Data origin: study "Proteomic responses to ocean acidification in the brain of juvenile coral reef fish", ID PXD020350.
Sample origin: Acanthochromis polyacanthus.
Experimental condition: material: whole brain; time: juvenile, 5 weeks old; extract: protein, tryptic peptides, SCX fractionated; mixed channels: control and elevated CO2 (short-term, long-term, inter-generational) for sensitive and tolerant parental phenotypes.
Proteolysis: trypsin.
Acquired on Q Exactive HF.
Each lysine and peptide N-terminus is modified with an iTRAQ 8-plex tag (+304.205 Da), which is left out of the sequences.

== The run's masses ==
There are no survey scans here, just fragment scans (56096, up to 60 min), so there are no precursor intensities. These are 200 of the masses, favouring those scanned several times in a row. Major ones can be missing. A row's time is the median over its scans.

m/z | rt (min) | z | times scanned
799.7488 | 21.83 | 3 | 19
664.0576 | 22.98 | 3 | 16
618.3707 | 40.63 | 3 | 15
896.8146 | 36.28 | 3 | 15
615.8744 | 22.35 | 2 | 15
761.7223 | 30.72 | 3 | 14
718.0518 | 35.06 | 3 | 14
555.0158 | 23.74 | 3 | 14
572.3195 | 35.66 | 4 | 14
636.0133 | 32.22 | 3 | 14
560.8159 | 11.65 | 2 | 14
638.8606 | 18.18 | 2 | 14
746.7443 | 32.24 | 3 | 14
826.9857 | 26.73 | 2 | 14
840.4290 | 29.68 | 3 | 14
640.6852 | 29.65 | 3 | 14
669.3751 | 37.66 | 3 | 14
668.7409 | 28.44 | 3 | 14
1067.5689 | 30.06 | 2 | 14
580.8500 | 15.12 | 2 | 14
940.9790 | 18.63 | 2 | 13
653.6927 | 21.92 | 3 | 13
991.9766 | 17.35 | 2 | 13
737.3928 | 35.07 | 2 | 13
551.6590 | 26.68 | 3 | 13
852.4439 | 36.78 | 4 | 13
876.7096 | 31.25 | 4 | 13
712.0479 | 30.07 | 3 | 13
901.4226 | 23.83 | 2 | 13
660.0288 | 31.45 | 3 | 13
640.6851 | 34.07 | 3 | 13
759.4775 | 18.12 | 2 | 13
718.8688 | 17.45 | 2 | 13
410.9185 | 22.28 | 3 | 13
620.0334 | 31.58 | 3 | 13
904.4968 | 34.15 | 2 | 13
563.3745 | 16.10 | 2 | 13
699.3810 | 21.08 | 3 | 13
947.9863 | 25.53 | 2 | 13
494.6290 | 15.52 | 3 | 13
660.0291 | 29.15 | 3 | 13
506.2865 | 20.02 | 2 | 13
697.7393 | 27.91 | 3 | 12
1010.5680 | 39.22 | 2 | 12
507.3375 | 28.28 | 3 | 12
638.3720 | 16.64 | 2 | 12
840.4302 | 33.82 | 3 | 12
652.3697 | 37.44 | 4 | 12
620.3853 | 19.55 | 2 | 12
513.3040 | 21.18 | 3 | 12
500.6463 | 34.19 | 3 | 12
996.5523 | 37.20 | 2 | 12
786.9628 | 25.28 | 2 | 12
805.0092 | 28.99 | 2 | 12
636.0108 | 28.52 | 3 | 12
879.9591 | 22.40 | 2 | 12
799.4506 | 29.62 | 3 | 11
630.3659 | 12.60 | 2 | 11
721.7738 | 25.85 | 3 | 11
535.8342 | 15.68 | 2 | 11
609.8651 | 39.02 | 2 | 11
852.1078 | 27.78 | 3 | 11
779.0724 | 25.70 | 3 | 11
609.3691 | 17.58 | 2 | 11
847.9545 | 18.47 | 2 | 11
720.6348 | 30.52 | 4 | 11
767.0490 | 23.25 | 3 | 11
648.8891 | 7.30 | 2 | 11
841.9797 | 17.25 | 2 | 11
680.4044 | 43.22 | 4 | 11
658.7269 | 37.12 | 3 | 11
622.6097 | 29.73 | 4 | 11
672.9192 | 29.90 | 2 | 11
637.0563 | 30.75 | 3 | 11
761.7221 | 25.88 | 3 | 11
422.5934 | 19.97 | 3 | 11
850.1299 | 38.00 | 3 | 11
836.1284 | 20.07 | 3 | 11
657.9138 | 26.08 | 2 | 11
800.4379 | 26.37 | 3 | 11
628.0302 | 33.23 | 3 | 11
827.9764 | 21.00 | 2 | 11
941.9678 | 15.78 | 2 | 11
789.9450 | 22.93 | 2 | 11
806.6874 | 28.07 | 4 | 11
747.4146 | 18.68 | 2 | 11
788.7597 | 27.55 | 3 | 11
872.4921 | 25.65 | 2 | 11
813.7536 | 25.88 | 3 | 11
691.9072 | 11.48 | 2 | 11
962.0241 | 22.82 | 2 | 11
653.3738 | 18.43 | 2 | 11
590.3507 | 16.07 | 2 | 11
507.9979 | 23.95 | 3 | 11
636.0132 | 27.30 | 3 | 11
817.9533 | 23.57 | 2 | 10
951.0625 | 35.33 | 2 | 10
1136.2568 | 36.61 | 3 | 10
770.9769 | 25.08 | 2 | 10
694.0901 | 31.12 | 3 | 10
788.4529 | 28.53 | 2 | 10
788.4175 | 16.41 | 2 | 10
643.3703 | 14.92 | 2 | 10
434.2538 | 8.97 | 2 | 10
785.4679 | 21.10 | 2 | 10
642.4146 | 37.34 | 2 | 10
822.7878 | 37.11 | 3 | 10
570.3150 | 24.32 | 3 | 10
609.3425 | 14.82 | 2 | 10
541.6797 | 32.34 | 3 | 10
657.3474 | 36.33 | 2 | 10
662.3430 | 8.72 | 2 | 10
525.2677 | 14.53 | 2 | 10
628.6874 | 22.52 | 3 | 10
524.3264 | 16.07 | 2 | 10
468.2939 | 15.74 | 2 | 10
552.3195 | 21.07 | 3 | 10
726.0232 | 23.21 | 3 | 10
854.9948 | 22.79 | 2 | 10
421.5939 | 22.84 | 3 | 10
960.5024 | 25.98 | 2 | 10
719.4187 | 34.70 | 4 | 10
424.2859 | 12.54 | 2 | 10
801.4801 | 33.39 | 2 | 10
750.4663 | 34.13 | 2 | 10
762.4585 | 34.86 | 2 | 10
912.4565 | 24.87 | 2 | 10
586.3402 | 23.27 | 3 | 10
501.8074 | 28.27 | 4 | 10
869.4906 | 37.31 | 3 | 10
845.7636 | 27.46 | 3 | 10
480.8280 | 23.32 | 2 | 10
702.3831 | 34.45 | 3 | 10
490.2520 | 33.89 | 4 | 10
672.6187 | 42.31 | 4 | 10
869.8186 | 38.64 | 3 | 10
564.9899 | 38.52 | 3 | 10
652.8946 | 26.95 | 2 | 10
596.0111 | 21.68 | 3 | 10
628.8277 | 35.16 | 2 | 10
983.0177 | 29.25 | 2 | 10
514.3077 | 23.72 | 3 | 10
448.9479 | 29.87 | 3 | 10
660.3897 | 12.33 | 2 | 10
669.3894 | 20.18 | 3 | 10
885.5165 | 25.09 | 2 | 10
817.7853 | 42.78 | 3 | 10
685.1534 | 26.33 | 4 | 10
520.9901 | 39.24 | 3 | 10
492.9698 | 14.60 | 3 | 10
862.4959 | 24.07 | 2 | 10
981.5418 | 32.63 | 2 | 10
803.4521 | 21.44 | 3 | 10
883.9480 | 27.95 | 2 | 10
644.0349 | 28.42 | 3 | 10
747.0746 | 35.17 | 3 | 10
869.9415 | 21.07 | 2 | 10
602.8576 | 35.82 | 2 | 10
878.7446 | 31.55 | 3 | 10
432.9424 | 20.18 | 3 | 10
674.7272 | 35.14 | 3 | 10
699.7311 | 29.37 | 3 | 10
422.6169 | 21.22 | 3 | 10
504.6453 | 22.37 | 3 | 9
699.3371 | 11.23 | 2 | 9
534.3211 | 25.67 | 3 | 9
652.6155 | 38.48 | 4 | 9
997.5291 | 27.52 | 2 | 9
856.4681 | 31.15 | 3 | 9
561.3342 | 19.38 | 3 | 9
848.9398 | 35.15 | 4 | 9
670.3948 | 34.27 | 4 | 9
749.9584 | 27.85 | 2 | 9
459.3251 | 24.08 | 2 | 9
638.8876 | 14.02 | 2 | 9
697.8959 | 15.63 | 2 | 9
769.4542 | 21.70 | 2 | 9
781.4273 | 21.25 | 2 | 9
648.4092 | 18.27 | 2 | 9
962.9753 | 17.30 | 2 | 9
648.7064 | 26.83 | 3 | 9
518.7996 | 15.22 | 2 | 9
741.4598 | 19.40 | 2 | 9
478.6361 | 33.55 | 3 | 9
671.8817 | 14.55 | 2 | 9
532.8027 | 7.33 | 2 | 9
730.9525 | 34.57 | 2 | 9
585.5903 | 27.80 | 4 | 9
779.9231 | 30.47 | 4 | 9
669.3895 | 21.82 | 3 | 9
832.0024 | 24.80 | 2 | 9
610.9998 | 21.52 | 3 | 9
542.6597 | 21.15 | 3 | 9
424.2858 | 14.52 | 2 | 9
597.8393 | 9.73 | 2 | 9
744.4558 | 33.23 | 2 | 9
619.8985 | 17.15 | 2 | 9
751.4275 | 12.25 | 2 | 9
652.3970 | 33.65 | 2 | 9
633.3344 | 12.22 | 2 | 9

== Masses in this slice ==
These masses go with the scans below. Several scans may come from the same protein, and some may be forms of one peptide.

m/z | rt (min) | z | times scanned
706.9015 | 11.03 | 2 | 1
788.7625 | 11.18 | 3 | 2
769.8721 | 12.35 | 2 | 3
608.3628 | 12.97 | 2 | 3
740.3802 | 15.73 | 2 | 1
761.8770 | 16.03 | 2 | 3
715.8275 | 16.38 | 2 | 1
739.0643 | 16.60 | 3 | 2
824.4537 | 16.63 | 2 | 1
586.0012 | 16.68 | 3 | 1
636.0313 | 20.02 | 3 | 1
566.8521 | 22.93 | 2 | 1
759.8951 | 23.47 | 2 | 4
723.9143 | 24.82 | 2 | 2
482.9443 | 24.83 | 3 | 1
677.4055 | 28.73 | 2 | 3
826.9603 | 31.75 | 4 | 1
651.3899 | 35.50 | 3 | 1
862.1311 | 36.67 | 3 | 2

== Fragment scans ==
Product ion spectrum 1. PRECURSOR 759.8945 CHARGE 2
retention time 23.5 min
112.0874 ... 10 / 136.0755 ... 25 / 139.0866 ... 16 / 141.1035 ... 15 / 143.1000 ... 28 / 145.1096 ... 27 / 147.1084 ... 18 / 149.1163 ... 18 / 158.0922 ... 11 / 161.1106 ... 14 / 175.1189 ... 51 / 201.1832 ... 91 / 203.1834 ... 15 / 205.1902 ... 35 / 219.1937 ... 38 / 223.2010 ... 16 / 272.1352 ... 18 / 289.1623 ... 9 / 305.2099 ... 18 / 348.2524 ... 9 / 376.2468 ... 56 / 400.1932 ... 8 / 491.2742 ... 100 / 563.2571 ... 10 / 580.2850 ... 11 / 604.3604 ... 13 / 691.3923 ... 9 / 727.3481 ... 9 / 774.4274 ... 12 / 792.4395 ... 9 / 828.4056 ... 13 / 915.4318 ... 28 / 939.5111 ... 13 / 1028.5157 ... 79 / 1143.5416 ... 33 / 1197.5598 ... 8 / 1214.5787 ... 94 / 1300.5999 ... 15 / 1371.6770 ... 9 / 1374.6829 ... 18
Ion assignments: {"immonium R-NH3": 112.0874, "immonium Y": 136.0755, "y1-NH3": 158.0922, "y1": 175.1189, "y2-NH3": 272.1352, "y2": 289.1623, "intact tag": 305.2099, "a1": 348.2524, "b1": 376.2468, "y3-NH3": 400.1932, "b2": 491.2742, "y4-NH3": 563.2571, "y4": 580.2850, "b3": 604.3604, "b4": 691.3923, "y5": 727.3481, "b5-H2O": 774.4274, "b5": 792.4395, "y6": 828.4056, "y7": 915.4318, "b6": 939.5111, "y8": 1028.5157, "y9": 1143.5416}
Rank 1: ADLSTFYQNR (prob. 0.99)

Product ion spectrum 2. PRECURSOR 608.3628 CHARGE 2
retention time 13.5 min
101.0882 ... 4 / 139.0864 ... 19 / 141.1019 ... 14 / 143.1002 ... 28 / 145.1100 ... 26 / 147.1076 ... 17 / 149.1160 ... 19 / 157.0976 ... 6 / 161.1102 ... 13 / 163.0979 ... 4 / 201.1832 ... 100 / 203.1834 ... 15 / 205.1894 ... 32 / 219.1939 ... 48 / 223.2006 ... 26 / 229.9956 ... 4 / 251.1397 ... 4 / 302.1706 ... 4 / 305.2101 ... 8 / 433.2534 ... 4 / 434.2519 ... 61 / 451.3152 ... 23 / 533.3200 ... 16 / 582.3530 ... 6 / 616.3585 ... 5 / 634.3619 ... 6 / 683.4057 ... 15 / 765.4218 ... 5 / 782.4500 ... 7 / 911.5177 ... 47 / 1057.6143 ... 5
Ion assignments: none made
Rank 1: unassigned

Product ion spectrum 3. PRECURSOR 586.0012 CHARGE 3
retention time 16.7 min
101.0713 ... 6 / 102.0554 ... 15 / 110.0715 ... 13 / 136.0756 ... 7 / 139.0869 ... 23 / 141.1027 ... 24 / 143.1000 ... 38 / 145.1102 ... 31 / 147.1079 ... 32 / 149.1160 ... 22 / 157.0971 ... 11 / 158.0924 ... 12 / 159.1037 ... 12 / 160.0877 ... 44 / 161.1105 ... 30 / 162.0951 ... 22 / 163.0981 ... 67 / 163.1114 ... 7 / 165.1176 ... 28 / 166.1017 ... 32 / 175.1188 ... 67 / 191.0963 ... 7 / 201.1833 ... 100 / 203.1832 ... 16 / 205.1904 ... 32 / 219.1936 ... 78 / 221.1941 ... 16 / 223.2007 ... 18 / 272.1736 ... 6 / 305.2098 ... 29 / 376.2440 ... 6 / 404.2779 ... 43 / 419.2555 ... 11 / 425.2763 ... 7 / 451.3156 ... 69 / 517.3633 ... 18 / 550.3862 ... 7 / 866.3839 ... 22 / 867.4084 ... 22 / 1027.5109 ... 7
Ion assignments: {"immonium Q": 101.0713, "intact tag": 305.2098, "b1": 404.2779, "y1": 451.3156, "b2": 517.3633, "y2": 550.3862}
Rank 1: VINM(+15.99)QDANVK (prob. 0.90)

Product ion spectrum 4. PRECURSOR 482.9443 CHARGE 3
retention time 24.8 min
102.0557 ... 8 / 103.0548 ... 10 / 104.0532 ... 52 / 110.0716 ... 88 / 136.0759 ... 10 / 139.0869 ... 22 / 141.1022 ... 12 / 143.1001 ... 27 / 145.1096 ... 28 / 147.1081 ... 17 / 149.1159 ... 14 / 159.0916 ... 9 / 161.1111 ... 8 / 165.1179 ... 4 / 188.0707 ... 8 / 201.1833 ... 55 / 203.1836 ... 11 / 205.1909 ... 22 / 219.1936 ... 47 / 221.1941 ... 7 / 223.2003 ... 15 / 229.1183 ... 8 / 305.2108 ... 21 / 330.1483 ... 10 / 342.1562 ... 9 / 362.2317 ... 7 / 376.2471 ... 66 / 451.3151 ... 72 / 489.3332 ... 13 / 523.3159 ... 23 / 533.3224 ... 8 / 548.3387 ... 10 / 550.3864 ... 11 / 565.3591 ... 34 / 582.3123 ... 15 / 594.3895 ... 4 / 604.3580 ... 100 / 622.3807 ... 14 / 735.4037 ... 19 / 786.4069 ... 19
Ion assignments: {"immonium M": 104.0532, "intact tag": 305.2108, "b1": 376.2471, "y1": 451.3151, "b2": 489.3332, "y2-NH3": 548.3387, "y2": 565.3591, "b3": 604.3580, "b4": 735.4037}
Rank 1: AIDMFNK (prob. 0.99)

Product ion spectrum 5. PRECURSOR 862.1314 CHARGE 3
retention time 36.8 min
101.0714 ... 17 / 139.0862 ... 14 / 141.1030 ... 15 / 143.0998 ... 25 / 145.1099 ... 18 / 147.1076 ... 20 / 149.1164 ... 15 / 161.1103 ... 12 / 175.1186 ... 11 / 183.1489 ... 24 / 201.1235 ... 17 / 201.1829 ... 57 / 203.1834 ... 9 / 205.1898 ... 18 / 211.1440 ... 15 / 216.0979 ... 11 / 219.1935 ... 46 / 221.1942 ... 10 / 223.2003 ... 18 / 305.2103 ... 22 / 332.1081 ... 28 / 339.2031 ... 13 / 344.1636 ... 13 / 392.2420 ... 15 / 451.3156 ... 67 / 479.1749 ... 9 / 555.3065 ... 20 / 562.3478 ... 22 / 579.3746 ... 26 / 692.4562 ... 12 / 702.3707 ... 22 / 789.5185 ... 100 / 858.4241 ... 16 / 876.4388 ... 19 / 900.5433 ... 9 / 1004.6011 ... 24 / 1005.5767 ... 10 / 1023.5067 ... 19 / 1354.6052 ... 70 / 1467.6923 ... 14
Ion assignments: {"immonium Q": 101.0714, "int PL-CO": 183.1489, "int IS": 201.1235, "int PL": 211.1440, "int SQ": 216.0979, "intact tag": 305.2103, "int TDD": 332.1081, "int QPL": 339.2031, "b1": 392.2420, "y1": 451.3156, "int FTDD": 479.1749, "b2": 555.3065, "y2-NH3": 562.3478, "y2": 579.3746, "y3": 692.4562, "b3": 702.3707, "y4": 789.5185, "b5-H2O": 858.4241, "b5": 876.4388, "y5-NH3": 900.5433, "y6": 1004.6011, "b6": 1023.5067, "b9": 1354.6052, "b10": 1467.6923}
Rank 1: SYFSSFTDDIISQPLQK (prob. 0.99)

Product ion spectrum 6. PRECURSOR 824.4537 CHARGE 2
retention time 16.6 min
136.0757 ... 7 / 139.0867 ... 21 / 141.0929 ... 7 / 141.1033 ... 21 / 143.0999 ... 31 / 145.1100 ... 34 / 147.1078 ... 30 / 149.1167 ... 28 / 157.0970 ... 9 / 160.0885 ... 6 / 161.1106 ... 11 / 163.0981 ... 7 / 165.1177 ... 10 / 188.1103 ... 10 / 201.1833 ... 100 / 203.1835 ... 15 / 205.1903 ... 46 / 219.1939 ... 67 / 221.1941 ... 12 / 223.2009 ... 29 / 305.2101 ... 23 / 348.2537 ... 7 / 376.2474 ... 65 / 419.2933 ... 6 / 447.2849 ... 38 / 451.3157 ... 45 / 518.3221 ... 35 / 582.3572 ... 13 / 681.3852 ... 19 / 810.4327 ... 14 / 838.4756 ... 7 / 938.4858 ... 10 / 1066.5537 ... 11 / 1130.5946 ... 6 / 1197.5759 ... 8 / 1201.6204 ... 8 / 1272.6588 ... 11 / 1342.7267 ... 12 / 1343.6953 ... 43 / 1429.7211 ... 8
Ion assignments: {"immonium Y": 136.0757, "intact tag": 305.2101, "a1": 348.2537, "b1": 376.2474, "a2": 419.2933, "b2": 447.2849, "y1": 451.3157, "b3": 518.3221, "y2": 582.3572, "b4": 681.3852, "b5": 810.4327, "y4": 838.4756, "b6": 938.4858, "b7": 1066.5537, "y6": 1130.5946, "b8": 1197.5759, "y7": 1201.6204, "y8": 1272.6588}
Rank 1: AAAYEQQMK (prob. 0.99)

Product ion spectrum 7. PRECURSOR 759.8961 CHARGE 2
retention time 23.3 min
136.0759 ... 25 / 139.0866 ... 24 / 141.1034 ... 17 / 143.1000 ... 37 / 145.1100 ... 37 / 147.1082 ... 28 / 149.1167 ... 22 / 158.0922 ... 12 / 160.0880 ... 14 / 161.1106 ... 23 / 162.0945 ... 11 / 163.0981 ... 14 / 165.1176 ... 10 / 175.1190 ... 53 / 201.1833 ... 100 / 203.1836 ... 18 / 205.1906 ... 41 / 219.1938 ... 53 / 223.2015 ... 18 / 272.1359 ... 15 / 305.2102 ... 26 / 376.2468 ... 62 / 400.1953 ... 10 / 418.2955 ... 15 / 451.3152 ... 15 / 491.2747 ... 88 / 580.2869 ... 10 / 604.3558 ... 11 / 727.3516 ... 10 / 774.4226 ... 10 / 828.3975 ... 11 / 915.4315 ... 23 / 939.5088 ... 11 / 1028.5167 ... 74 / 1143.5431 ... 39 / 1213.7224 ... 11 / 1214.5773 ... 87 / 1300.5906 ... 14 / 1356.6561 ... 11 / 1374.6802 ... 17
The same precursor as scan 1 and at about the same time. Shared peaks include that scan's b6, y1, y4, y5, y6, y7, y8 and y9.
Ion assignments: {"immonium Y": 136.0759, "y1-NH3": 158.0922, "y1": 175.1190, "y2-NH3": 272.1359, "intact tag": 305.2102, "b1": 376.2468, "y3-NH3": 400.1953, "b2": 491.2747, "y4": 580.2869, "b3": 604.3558, "y5": 727.3516, "b5-H2O": 774.4226, "y6": 828.3975, "y7": 915.4315, "b6": 939.5088, "y8": 1028.5167, "y9": 1143.5431}
Rank 1: ADLSTFYQNR (prob. 0.99)

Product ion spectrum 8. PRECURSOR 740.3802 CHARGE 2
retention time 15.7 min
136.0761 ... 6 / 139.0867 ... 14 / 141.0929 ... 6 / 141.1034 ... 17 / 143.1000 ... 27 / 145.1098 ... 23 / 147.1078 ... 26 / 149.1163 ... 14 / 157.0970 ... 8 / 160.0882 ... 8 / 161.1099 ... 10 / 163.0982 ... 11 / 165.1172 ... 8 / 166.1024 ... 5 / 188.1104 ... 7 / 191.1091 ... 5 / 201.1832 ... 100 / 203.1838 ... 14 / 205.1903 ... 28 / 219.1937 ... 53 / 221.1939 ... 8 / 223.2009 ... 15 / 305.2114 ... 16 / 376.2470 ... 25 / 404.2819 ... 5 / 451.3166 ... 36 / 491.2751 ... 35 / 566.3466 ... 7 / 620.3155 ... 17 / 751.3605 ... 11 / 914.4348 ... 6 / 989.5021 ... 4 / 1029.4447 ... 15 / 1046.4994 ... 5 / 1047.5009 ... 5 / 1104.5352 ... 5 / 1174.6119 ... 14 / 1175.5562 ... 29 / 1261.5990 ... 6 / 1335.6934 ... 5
Ion assignments: {"immonium Y": 136.0761, "intact tag": 305.2114, "b1": 376.2470, "y1": 451.3166, "b2": 491.2751, "y2": 566.3466, "b3": 620.3155, "b4": 751.3605, "b5": 914.4348, "y5": 989.5021, "b6": 1029.4447, "y6": 1104.5352}
Rank 1: ADEMYDK (prob. 0.99)

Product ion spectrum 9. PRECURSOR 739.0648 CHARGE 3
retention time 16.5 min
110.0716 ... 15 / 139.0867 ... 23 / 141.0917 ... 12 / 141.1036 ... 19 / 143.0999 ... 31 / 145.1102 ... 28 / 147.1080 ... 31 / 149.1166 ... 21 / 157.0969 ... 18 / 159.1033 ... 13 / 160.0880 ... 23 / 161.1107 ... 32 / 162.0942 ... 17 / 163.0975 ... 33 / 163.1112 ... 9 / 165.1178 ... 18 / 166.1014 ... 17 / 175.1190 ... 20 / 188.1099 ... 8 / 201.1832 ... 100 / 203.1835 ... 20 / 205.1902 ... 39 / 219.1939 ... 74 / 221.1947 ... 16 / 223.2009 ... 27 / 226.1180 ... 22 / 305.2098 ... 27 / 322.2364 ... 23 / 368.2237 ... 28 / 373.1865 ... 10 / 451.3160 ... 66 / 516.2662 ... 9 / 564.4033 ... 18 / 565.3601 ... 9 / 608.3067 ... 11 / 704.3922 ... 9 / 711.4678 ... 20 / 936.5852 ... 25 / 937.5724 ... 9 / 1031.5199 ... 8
Ion assignments: {"intact tag": 305.2098, "y1": 451.3160, "y2": 564.4033, "b3": 704.3922, "y3": 711.4678, "y5": 936.5852, "b6-CH4SO": 1031.5199}
Rank 1: NREPM(+15.99)M(+15.99)PSPQFIK (prob. 0.90)

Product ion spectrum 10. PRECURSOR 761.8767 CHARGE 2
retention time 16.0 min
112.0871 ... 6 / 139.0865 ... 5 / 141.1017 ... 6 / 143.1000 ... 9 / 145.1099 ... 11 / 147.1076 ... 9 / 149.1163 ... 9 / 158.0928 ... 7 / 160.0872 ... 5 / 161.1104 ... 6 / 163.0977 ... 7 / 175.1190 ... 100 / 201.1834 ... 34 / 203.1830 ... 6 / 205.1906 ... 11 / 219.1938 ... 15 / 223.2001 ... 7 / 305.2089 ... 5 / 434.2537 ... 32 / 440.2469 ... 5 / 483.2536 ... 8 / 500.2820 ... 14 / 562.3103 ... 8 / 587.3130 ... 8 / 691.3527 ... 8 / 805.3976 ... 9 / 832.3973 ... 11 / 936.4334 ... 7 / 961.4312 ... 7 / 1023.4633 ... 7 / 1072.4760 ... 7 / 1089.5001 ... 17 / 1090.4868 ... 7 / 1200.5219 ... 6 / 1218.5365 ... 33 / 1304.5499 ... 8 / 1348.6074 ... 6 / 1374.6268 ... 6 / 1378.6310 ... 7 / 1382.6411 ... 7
Ion assignments: {"immonium R-NH3": 112.0871, "y1-NH3": 158.0928, "y1": 175.1190, "intact tag": 305.2089, "b1": 434.2537, "y4-NH3": 483.2536, "y4": 500.2820, "b2": 562.3103, "y5": 587.3130, "b3": 691.3527, "b4": 805.3976, "y7": 832.3973, "b5": 936.4334, "y8": 961.4312, "b6": 1023.4633, "y9-NH3": 1072.4760, "y9": 1089.5001}
Rank 1: EQENMSPLDR (prob. 0.99)

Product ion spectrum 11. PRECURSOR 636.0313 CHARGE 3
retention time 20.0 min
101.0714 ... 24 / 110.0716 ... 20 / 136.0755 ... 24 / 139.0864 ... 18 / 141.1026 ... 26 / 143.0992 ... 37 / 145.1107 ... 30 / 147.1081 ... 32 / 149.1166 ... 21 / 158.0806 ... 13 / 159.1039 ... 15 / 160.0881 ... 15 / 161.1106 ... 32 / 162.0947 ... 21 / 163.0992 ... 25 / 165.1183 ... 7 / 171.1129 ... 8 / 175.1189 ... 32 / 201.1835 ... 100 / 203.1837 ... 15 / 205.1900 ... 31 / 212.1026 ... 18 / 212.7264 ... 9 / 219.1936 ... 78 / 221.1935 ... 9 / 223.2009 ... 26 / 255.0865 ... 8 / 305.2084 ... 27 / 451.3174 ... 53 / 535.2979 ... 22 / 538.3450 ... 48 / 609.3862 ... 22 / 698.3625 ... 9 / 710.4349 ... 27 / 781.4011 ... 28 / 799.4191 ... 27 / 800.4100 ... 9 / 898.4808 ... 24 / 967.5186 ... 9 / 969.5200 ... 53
Ion assignments: none made
Rank 1: not identified

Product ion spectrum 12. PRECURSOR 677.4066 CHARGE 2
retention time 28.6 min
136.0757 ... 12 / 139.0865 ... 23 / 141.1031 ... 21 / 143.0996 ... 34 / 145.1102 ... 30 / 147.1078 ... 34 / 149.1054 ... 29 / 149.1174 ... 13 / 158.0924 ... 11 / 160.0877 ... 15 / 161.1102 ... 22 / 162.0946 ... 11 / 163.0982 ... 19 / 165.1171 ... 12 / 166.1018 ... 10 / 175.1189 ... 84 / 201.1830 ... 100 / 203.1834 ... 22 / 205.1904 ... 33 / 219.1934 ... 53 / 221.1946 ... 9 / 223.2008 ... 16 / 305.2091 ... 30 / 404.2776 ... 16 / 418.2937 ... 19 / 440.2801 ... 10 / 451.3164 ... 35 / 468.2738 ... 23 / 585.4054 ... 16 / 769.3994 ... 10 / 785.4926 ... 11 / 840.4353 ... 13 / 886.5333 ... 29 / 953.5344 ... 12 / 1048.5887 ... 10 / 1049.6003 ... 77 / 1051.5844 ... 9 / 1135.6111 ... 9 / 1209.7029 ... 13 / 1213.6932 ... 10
Ion assignments: {"immonium Y": 136.0757, "y1-NH3": 158.0924, "y1": 175.1189, "intact tag": 305.2091, "a1": 440.2801, "b1": 468.2738, "y5": 585.4054, "b4": 769.3994, "y7": 785.4926, "b5": 840.4353, "y8": 886.5333, "b7-H2O": 1048.5887}
Rank 1: YTAEALLLR (prob. 0.99)

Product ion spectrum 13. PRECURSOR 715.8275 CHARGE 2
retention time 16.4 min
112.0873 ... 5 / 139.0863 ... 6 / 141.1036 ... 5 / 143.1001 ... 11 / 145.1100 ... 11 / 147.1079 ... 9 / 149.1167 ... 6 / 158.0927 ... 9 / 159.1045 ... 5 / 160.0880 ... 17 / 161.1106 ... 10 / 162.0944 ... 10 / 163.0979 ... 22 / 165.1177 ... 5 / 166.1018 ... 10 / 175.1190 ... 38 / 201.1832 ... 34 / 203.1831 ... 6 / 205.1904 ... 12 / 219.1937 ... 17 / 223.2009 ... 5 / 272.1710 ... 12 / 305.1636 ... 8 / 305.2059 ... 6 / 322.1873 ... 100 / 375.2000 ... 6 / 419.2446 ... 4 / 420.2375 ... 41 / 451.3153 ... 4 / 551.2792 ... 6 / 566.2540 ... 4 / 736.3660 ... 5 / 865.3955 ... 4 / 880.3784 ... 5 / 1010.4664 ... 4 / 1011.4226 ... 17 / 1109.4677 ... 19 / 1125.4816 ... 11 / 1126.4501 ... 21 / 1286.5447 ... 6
Ion assignments: {"immonium R-NH3": 112.0873, "y1-NH3": 158.0927, "y1": 175.1190, "y2-NH3": 305.1636, "y2": 322.1873, "b1": 420.2375, "b2": 551.2792, "y4": 566.2540, "b4": 736.3660, "b5": 865.3955, "y7": 880.3784, "y8": 1011.4226, "b7": 1109.4677}
Rank 1: DMGQEEDFR (prob. 0.99)

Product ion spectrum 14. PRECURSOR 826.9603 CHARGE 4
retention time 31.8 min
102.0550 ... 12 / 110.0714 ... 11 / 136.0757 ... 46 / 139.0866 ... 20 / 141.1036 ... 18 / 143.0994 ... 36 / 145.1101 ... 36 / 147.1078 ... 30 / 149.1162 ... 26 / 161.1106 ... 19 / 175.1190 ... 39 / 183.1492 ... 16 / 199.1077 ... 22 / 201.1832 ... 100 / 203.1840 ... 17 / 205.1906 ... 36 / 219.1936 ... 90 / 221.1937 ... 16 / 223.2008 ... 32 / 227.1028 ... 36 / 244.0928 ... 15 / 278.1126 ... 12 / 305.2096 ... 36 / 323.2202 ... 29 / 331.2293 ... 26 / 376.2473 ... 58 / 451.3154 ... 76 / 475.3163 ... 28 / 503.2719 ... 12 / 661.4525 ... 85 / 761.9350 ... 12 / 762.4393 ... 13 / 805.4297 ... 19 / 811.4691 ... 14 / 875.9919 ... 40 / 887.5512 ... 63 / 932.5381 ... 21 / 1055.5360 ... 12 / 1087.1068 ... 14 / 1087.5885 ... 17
Ion assignments: none made
Rank 1: none found

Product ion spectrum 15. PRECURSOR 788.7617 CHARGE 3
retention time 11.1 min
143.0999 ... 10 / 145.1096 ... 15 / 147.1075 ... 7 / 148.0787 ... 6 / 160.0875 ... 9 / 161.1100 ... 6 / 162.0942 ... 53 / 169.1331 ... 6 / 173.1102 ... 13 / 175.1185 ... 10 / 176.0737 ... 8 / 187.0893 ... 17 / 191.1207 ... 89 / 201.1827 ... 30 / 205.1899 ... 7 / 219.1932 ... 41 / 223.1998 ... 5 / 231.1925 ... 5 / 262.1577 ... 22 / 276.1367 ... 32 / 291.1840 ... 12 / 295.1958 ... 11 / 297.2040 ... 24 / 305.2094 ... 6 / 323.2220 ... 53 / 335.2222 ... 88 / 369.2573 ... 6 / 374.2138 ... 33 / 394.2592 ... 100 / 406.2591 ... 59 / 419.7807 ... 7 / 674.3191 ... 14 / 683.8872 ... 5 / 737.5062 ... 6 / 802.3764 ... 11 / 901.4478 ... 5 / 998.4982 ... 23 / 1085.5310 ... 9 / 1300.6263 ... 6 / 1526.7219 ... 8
Ion assignments: {"y1": 175.1185, "intact tag": 305.2094, "b1++": 369.2573, "y4": 374.2138, "b2++": 419.7807, "y7": 674.3191, "b8++": 683.8872, "b1": 737.5062, "y8": 802.3764, "y9": 901.4478, "y10": 998.4982, "y11": 1085.5310, "y14": 1300.6263, "y16": 1526.7219}
Rank 1: KTPEGSASPVQGQDGAAR (prob. 0.99)

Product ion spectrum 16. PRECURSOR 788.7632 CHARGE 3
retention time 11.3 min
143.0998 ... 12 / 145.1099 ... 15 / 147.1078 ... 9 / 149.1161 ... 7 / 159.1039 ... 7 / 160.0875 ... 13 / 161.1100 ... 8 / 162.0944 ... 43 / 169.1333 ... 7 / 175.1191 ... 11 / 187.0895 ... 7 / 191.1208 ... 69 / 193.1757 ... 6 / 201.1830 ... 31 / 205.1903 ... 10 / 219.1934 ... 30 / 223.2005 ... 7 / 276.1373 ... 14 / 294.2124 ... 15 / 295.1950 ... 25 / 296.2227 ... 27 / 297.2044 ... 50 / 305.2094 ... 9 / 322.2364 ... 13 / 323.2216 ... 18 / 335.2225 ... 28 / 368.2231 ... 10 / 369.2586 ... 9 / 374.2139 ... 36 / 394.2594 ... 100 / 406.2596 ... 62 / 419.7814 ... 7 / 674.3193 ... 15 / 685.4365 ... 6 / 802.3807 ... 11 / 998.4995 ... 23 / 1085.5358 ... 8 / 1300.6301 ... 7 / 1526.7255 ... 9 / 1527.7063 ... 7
The same precursor as scan 15 and at about the same time. The peaks in common include that scan's y1, y4, y7, y8, y10, y11, y14 and y16.
Ion assignments: {"y1": 175.1191, "b1++": 369.2586, "y4": 374.2139, "b2++": 419.7814, "y7": 674.3193, "y8": 802.3807, "y10": 998.4995, "y11": 1085.5358, "y14": 1300.6301, "y16": 1526.7255}
Rank 1: KTPEGSASPVQGQDGAAR (prob. 0.99)

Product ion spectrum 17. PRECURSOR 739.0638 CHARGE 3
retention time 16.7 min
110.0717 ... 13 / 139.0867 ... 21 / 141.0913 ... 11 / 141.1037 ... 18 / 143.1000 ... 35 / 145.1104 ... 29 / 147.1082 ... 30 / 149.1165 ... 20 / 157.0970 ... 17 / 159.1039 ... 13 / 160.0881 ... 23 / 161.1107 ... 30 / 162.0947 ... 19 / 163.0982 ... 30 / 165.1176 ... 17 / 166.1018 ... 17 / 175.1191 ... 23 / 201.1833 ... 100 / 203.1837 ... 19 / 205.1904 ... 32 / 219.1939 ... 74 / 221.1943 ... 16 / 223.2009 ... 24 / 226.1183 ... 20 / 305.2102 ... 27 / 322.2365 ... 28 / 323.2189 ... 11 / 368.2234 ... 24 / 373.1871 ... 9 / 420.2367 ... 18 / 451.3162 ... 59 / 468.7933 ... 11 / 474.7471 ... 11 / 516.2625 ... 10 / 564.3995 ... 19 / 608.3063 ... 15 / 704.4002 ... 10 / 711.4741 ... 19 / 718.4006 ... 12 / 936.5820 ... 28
Same precursor as scan 9 and at about the same time. Recurring here: scan 9's b3, y1, y2, y3 and y5.
Ion assignments: {"intact tag": 305.2102, "y1": 451.3162, "y5++": 468.7933, "b5++": 474.7471, "y2": 564.3995, "b3": 704.4002, "y3": 711.4741, "y5": 936.5820}
Rank 1: NREPM(+15.99)M(+15.99)PSPQFIK (prob. 0.99)

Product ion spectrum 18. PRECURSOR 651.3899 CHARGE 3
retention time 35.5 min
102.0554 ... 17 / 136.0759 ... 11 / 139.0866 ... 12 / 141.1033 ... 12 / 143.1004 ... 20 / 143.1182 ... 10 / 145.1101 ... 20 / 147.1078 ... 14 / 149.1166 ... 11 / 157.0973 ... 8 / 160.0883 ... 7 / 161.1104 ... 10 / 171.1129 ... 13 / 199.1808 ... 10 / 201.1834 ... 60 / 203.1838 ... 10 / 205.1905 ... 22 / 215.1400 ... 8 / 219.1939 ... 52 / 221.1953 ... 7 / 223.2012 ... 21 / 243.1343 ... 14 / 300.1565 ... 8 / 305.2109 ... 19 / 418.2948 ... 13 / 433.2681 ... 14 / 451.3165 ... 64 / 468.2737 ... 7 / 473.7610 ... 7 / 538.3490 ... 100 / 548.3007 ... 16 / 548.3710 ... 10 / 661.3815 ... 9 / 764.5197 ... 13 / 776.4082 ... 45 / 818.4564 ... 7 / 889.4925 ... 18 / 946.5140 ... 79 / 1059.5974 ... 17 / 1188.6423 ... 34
Ion assignments: {"immonium E": 102.0554, "int LG-CO": 143.1182, "int LG": 171.1129, "int LE-CO": 215.1400, "int LE": 243.1343, "int GLE": 300.1565, "intact tag": 305.2109, "b1": 433.2681, "y1": 451.3165, "y2": 538.3490, "b2": 548.3007, "b3": 661.3815, "y4": 764.5197, "b4": 776.4082, "b5": 889.4925, "b6": 946.5140, "b7": 1059.5974, "b8": 1188.6423}
Rank 1: QDLDLGLELISK (prob. 0.99)

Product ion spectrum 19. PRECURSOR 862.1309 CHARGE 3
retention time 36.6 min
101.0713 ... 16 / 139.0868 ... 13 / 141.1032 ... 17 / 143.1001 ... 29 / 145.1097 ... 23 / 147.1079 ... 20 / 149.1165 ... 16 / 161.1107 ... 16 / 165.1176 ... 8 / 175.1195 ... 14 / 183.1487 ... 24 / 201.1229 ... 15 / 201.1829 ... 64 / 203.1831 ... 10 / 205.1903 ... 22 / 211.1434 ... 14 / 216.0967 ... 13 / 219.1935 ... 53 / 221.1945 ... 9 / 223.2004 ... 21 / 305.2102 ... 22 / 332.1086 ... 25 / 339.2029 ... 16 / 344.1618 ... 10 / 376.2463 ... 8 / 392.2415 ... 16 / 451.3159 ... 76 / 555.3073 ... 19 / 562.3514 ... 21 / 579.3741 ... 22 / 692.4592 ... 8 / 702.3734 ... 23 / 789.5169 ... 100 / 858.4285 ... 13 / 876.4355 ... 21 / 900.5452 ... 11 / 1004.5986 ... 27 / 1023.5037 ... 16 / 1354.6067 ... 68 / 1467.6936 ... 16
Same precursor as scan 5 and at about the same time. The peaks in common include scan 5's b6, b9, b10, y1, y2, y3, y4 and y6.
Ion assignments: {"immonium Q": 101.0713, "int PL-CO": 183.1487, "int IS": 201.1229, "int PL": 211.1434, "int SQ": 216.0967, "intact tag": 305.2102, "int TDD": 332.1086, "int QPL": 339.2029, "b1": 392.2415, "y1": 451.3159, "b2": 555.3073, "y2-NH3": 562.3514, "y2": 579.3741, "y3": 692.4592, "b3": 702.3734, "y4": 789.5169, "b5-H2O": 858.4285, "b5": 876.4355, "y5-NH3": 900.5452, "y6": 1004.5986, "b6": 1023.5037, "b9": 1354.6067, "b10": 1467.6936}
Rank 1: SYFSSFTDDIISQPLQK (prob. 0.99)

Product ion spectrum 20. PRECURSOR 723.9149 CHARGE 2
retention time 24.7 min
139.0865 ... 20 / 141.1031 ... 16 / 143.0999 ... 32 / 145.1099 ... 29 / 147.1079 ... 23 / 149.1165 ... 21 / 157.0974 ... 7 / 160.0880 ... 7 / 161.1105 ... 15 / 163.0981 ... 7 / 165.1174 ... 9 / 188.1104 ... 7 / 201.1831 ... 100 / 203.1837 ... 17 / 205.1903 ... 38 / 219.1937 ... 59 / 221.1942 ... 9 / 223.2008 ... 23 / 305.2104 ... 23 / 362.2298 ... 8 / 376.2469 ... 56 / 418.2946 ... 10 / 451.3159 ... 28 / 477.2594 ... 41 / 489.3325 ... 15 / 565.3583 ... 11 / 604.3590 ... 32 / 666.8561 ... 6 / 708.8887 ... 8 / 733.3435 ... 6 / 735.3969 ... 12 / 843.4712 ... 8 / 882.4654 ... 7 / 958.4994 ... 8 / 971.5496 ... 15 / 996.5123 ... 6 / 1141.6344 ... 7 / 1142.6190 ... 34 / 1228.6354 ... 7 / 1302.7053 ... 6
The same neutral mass as scan 4, at another charge and at about the same time. Recurring here: that scan's b1, b2, b3, b4, y1 and y2.
Ion assignments: {"intact tag": 305.2104, "b1": 376.2469, "y1": 451.3159, "b2": 489.3325, "y2": 565.3583, "b3": 604.3590, "b4": 735.3969, "y4": 843.4712, "b5": 882.4654, "y5": 958.4994, "b6": 996.5123}
Rank 1: AIDMFNK (prob. 0.99)

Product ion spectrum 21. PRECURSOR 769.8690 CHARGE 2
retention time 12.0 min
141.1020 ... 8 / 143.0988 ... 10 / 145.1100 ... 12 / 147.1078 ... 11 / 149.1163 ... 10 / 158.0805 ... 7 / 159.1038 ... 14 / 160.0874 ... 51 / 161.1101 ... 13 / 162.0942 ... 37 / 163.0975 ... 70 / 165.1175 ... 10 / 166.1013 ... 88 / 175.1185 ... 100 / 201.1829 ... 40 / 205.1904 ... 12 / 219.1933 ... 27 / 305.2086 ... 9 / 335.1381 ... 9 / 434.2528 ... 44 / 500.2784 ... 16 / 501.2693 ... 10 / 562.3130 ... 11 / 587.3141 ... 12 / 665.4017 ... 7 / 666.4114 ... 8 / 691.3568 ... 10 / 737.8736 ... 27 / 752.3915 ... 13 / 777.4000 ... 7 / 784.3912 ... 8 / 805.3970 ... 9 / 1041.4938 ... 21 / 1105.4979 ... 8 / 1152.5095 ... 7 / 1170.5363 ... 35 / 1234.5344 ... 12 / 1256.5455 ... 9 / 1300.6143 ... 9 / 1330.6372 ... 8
Compared with scan 10, the neutral mass is about 15.98 Da heavier. Shared peaks include scan 10's b1, b2, b3, b4, y1, y4 and y5. Shifted by that mass: that scan's y9 to 1105.4979.
Ion assignments: {"y1": 175.1185, "b1": 434.2528, "y4": 500.2784, "b2": 562.3130, "y5": 587.3141, "b3": 691.3568, "prec-CH4SO++": 737.8736, "a4": 777.4000, "y7-CH4SO": 784.3912, "b4": 805.3970, "y9-CH4SO": 1041.4938, "y9": 1105.4979}
Rank 1: EQENM(+15.99)SPLDR (prob. 0.90)

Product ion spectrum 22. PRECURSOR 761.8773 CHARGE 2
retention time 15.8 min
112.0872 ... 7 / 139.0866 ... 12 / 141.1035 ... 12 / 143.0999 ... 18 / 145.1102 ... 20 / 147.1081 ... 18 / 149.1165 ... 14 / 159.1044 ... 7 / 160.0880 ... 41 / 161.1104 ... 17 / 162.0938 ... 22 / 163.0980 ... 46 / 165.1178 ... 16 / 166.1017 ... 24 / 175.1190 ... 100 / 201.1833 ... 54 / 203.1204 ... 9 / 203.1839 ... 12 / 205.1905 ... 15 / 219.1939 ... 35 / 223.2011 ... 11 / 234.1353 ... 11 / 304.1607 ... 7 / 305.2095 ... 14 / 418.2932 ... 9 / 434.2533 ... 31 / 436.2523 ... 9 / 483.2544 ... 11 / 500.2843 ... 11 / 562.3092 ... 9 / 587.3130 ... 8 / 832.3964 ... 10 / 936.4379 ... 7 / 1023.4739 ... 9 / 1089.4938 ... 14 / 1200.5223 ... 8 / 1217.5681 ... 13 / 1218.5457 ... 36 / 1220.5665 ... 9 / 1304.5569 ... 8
Same precursor as scan 10 and at about the same time. The peaks in common include that scan's b2, b5, b6, y1, y4, y5, y7 and y9.
Ion assignments: {"immonium R-NH3": 112.0872, "y1": 175.1190, "intact tag": 305.2095, "b1": 434.2533, "y4-NH3": 483.2544, "y4": 500.2843, "b2": 562.3092, "y5": 587.3130, "y7": 832.3964, "b5": 936.4379, "b6": 1023.4739, "y9": 1089.4938}
Rank 1: EQENMSPLDR (prob. 0.99)

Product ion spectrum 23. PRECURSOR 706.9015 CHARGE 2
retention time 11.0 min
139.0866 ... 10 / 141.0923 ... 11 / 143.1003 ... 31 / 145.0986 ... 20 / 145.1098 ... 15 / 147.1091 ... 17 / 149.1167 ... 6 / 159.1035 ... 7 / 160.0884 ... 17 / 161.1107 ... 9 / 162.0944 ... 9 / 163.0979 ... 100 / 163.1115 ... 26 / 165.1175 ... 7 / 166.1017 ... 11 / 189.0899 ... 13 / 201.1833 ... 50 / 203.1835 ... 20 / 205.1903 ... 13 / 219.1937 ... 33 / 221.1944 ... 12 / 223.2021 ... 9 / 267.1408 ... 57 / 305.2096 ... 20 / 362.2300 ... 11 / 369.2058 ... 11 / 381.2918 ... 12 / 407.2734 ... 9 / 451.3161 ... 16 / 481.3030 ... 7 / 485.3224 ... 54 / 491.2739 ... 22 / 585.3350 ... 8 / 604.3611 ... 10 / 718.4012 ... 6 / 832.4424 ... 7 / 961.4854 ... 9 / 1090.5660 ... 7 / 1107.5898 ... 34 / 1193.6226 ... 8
Ion assignments: {"intact tag": 305.2096, "b1": 362.2300, "y1": 451.3161, "b2": 491.2739, "b3": 604.3611, "b4": 718.4012, "b5": 832.4424, "b6": 961.4854}
Rank 1: GELNNEK at M+1 (prob. 0.90)

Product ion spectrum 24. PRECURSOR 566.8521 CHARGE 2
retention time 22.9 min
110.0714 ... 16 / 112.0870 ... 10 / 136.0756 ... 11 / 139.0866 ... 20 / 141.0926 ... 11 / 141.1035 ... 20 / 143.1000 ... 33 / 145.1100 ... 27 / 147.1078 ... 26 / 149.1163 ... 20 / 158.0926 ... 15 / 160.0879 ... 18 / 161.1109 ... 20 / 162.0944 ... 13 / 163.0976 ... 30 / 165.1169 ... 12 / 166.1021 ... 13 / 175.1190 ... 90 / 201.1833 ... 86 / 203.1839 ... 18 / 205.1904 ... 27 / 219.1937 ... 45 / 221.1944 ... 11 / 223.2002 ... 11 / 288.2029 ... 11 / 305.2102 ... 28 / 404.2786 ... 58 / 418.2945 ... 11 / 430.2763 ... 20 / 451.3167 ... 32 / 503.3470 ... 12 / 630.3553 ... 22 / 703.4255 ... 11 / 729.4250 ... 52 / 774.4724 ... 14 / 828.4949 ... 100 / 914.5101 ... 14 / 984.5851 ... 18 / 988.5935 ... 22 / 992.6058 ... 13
Ion assignments: {"immonium R-NH3": 112.0870, "y1-NH3": 158.0926, "y1": 175.1190, "intact tag": 305.2102, "b1": 404.2786, "y4": 430.2763, "b2": 503.3470, "y6": 630.3553, "b4": 703.4255, "y7": 729.4250, "b5": 774.4724}
Rank 1: VVAEALAR (prob. 0.99)

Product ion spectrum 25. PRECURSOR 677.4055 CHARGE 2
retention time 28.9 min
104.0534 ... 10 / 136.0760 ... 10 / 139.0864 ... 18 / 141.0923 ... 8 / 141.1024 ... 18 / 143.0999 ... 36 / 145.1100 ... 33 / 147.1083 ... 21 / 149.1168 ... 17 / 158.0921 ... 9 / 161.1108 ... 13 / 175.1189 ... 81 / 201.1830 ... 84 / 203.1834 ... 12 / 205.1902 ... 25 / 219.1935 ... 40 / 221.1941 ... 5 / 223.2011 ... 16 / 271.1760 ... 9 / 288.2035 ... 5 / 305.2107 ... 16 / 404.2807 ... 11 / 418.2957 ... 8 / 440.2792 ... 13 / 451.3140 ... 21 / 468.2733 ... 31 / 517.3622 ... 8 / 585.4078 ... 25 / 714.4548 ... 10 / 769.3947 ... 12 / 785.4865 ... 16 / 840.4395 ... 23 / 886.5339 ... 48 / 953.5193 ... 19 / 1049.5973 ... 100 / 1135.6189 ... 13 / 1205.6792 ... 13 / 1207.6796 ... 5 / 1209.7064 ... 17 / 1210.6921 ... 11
Same precursor as scan 12 and at about the same time. Shared peaks include that scan's b1, b4, b5, y1, y5, y7 and y8.
Ion assignments: {"immonium Y": 136.0760, "y1-NH3": 158.0921, "y1": 175.1189, "y2-NH3": 271.1760, "y2": 288.2035, "intact tag": 305.2107, "a1": 440.2792, "b1": 468.2733, "y5": 585.4078, "y6": 714.4548, "b4": 769.3947, "y7": 785.4865, "b5": 840.4395, "y8": 886.5339, "b6": 953.5193}
Rank 1: YTAEALLLR (prob. 0.99)

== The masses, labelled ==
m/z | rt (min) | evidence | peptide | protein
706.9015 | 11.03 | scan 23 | GELNNEK at M+1 | Fructose-bisphosphate aldolase (A0A3Q1ERN4)
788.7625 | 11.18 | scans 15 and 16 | KTPEGSASPVQGQDGAAR | Mitochondrial import receptor subunit TOM70 (A0A3Q1EBJ6)
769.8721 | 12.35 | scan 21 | EQENM(+15.99)SPLDR | Mitochondrial import receptor subunit TOM70 (A0A3Q1EBJ6)
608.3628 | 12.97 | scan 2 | no label | -
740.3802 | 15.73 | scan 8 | ADEMYDK | Mitochondrial import receptor subunit TOM70 (A0A3Q1EBJ6)
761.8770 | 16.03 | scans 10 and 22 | EQENMSPLDR | Mitochondrial import receptor subunit TOM70 (A0A3Q1EBJ6)
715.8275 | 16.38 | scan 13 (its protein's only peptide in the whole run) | DMGQEEDFR | Galanin peptides (A0A3Q1EQV3) (rests on one peptide)
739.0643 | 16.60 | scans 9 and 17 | NREPM(+15.99)M(+15.99)PSPQFIK | Mitochondrial import receptor subunit TOM70 (A0A3Q1EBJ6)
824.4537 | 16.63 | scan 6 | AAAYEQQMK | Mitochondrial import receptor subunit TOM70 (A0A3Q1EBJ6)
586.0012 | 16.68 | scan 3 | VINM(+15.99)QDANVK | Mitochondrial import receptor subunit TOM70 (A0A3Q1EBJ6)
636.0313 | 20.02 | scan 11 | no label | -
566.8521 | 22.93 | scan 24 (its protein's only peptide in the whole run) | VVAEALAR | BOS complex subunit NCLN (A0A3Q1FXD0) (rests on one peptide)
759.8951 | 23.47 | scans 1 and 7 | ADLSTFYQNR | Mitochondrial import receptor subunit TOM70 (A0A3Q1EBJ6)
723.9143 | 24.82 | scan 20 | AIDMFNK | Mitochondrial import receptor subunit TOM70 (A0A3Q1EBJ6)
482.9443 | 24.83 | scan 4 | AIDMFNK | Mitochondrial import receptor subunit TOM70 (A0A3Q1EBJ6)
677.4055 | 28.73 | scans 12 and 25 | YTAEALLLR | Mitochondrial import receptor subunit TOM70 (A0A3Q1EBJ6)
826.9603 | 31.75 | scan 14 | no label | -
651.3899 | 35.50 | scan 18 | QDLDLGLELISK | Mitochondrial import receptor subunit TOM70 (A0A3Q1EBJ6)
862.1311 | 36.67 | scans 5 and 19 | SYFSSFTDDIISQPLQK | Mitochondrial import receptor subunit TOM70 (A0A3Q1EBJ6)

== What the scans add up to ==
- Scans 1, 3, 4, 5, 6, 7, 8, 9, 10, 12, 15, 16, 17, 18, 19, 20, 21, 22 and 25: 11 peptides of Mitochondrial import receptor subunit TOM70 (A0A3Q1EBJ6). These scans cover residues 53-70, 74-83, 120-138, 216-245, 297-305, 325-334, 465-471, 495-506 and 534-540 of its 578 residues.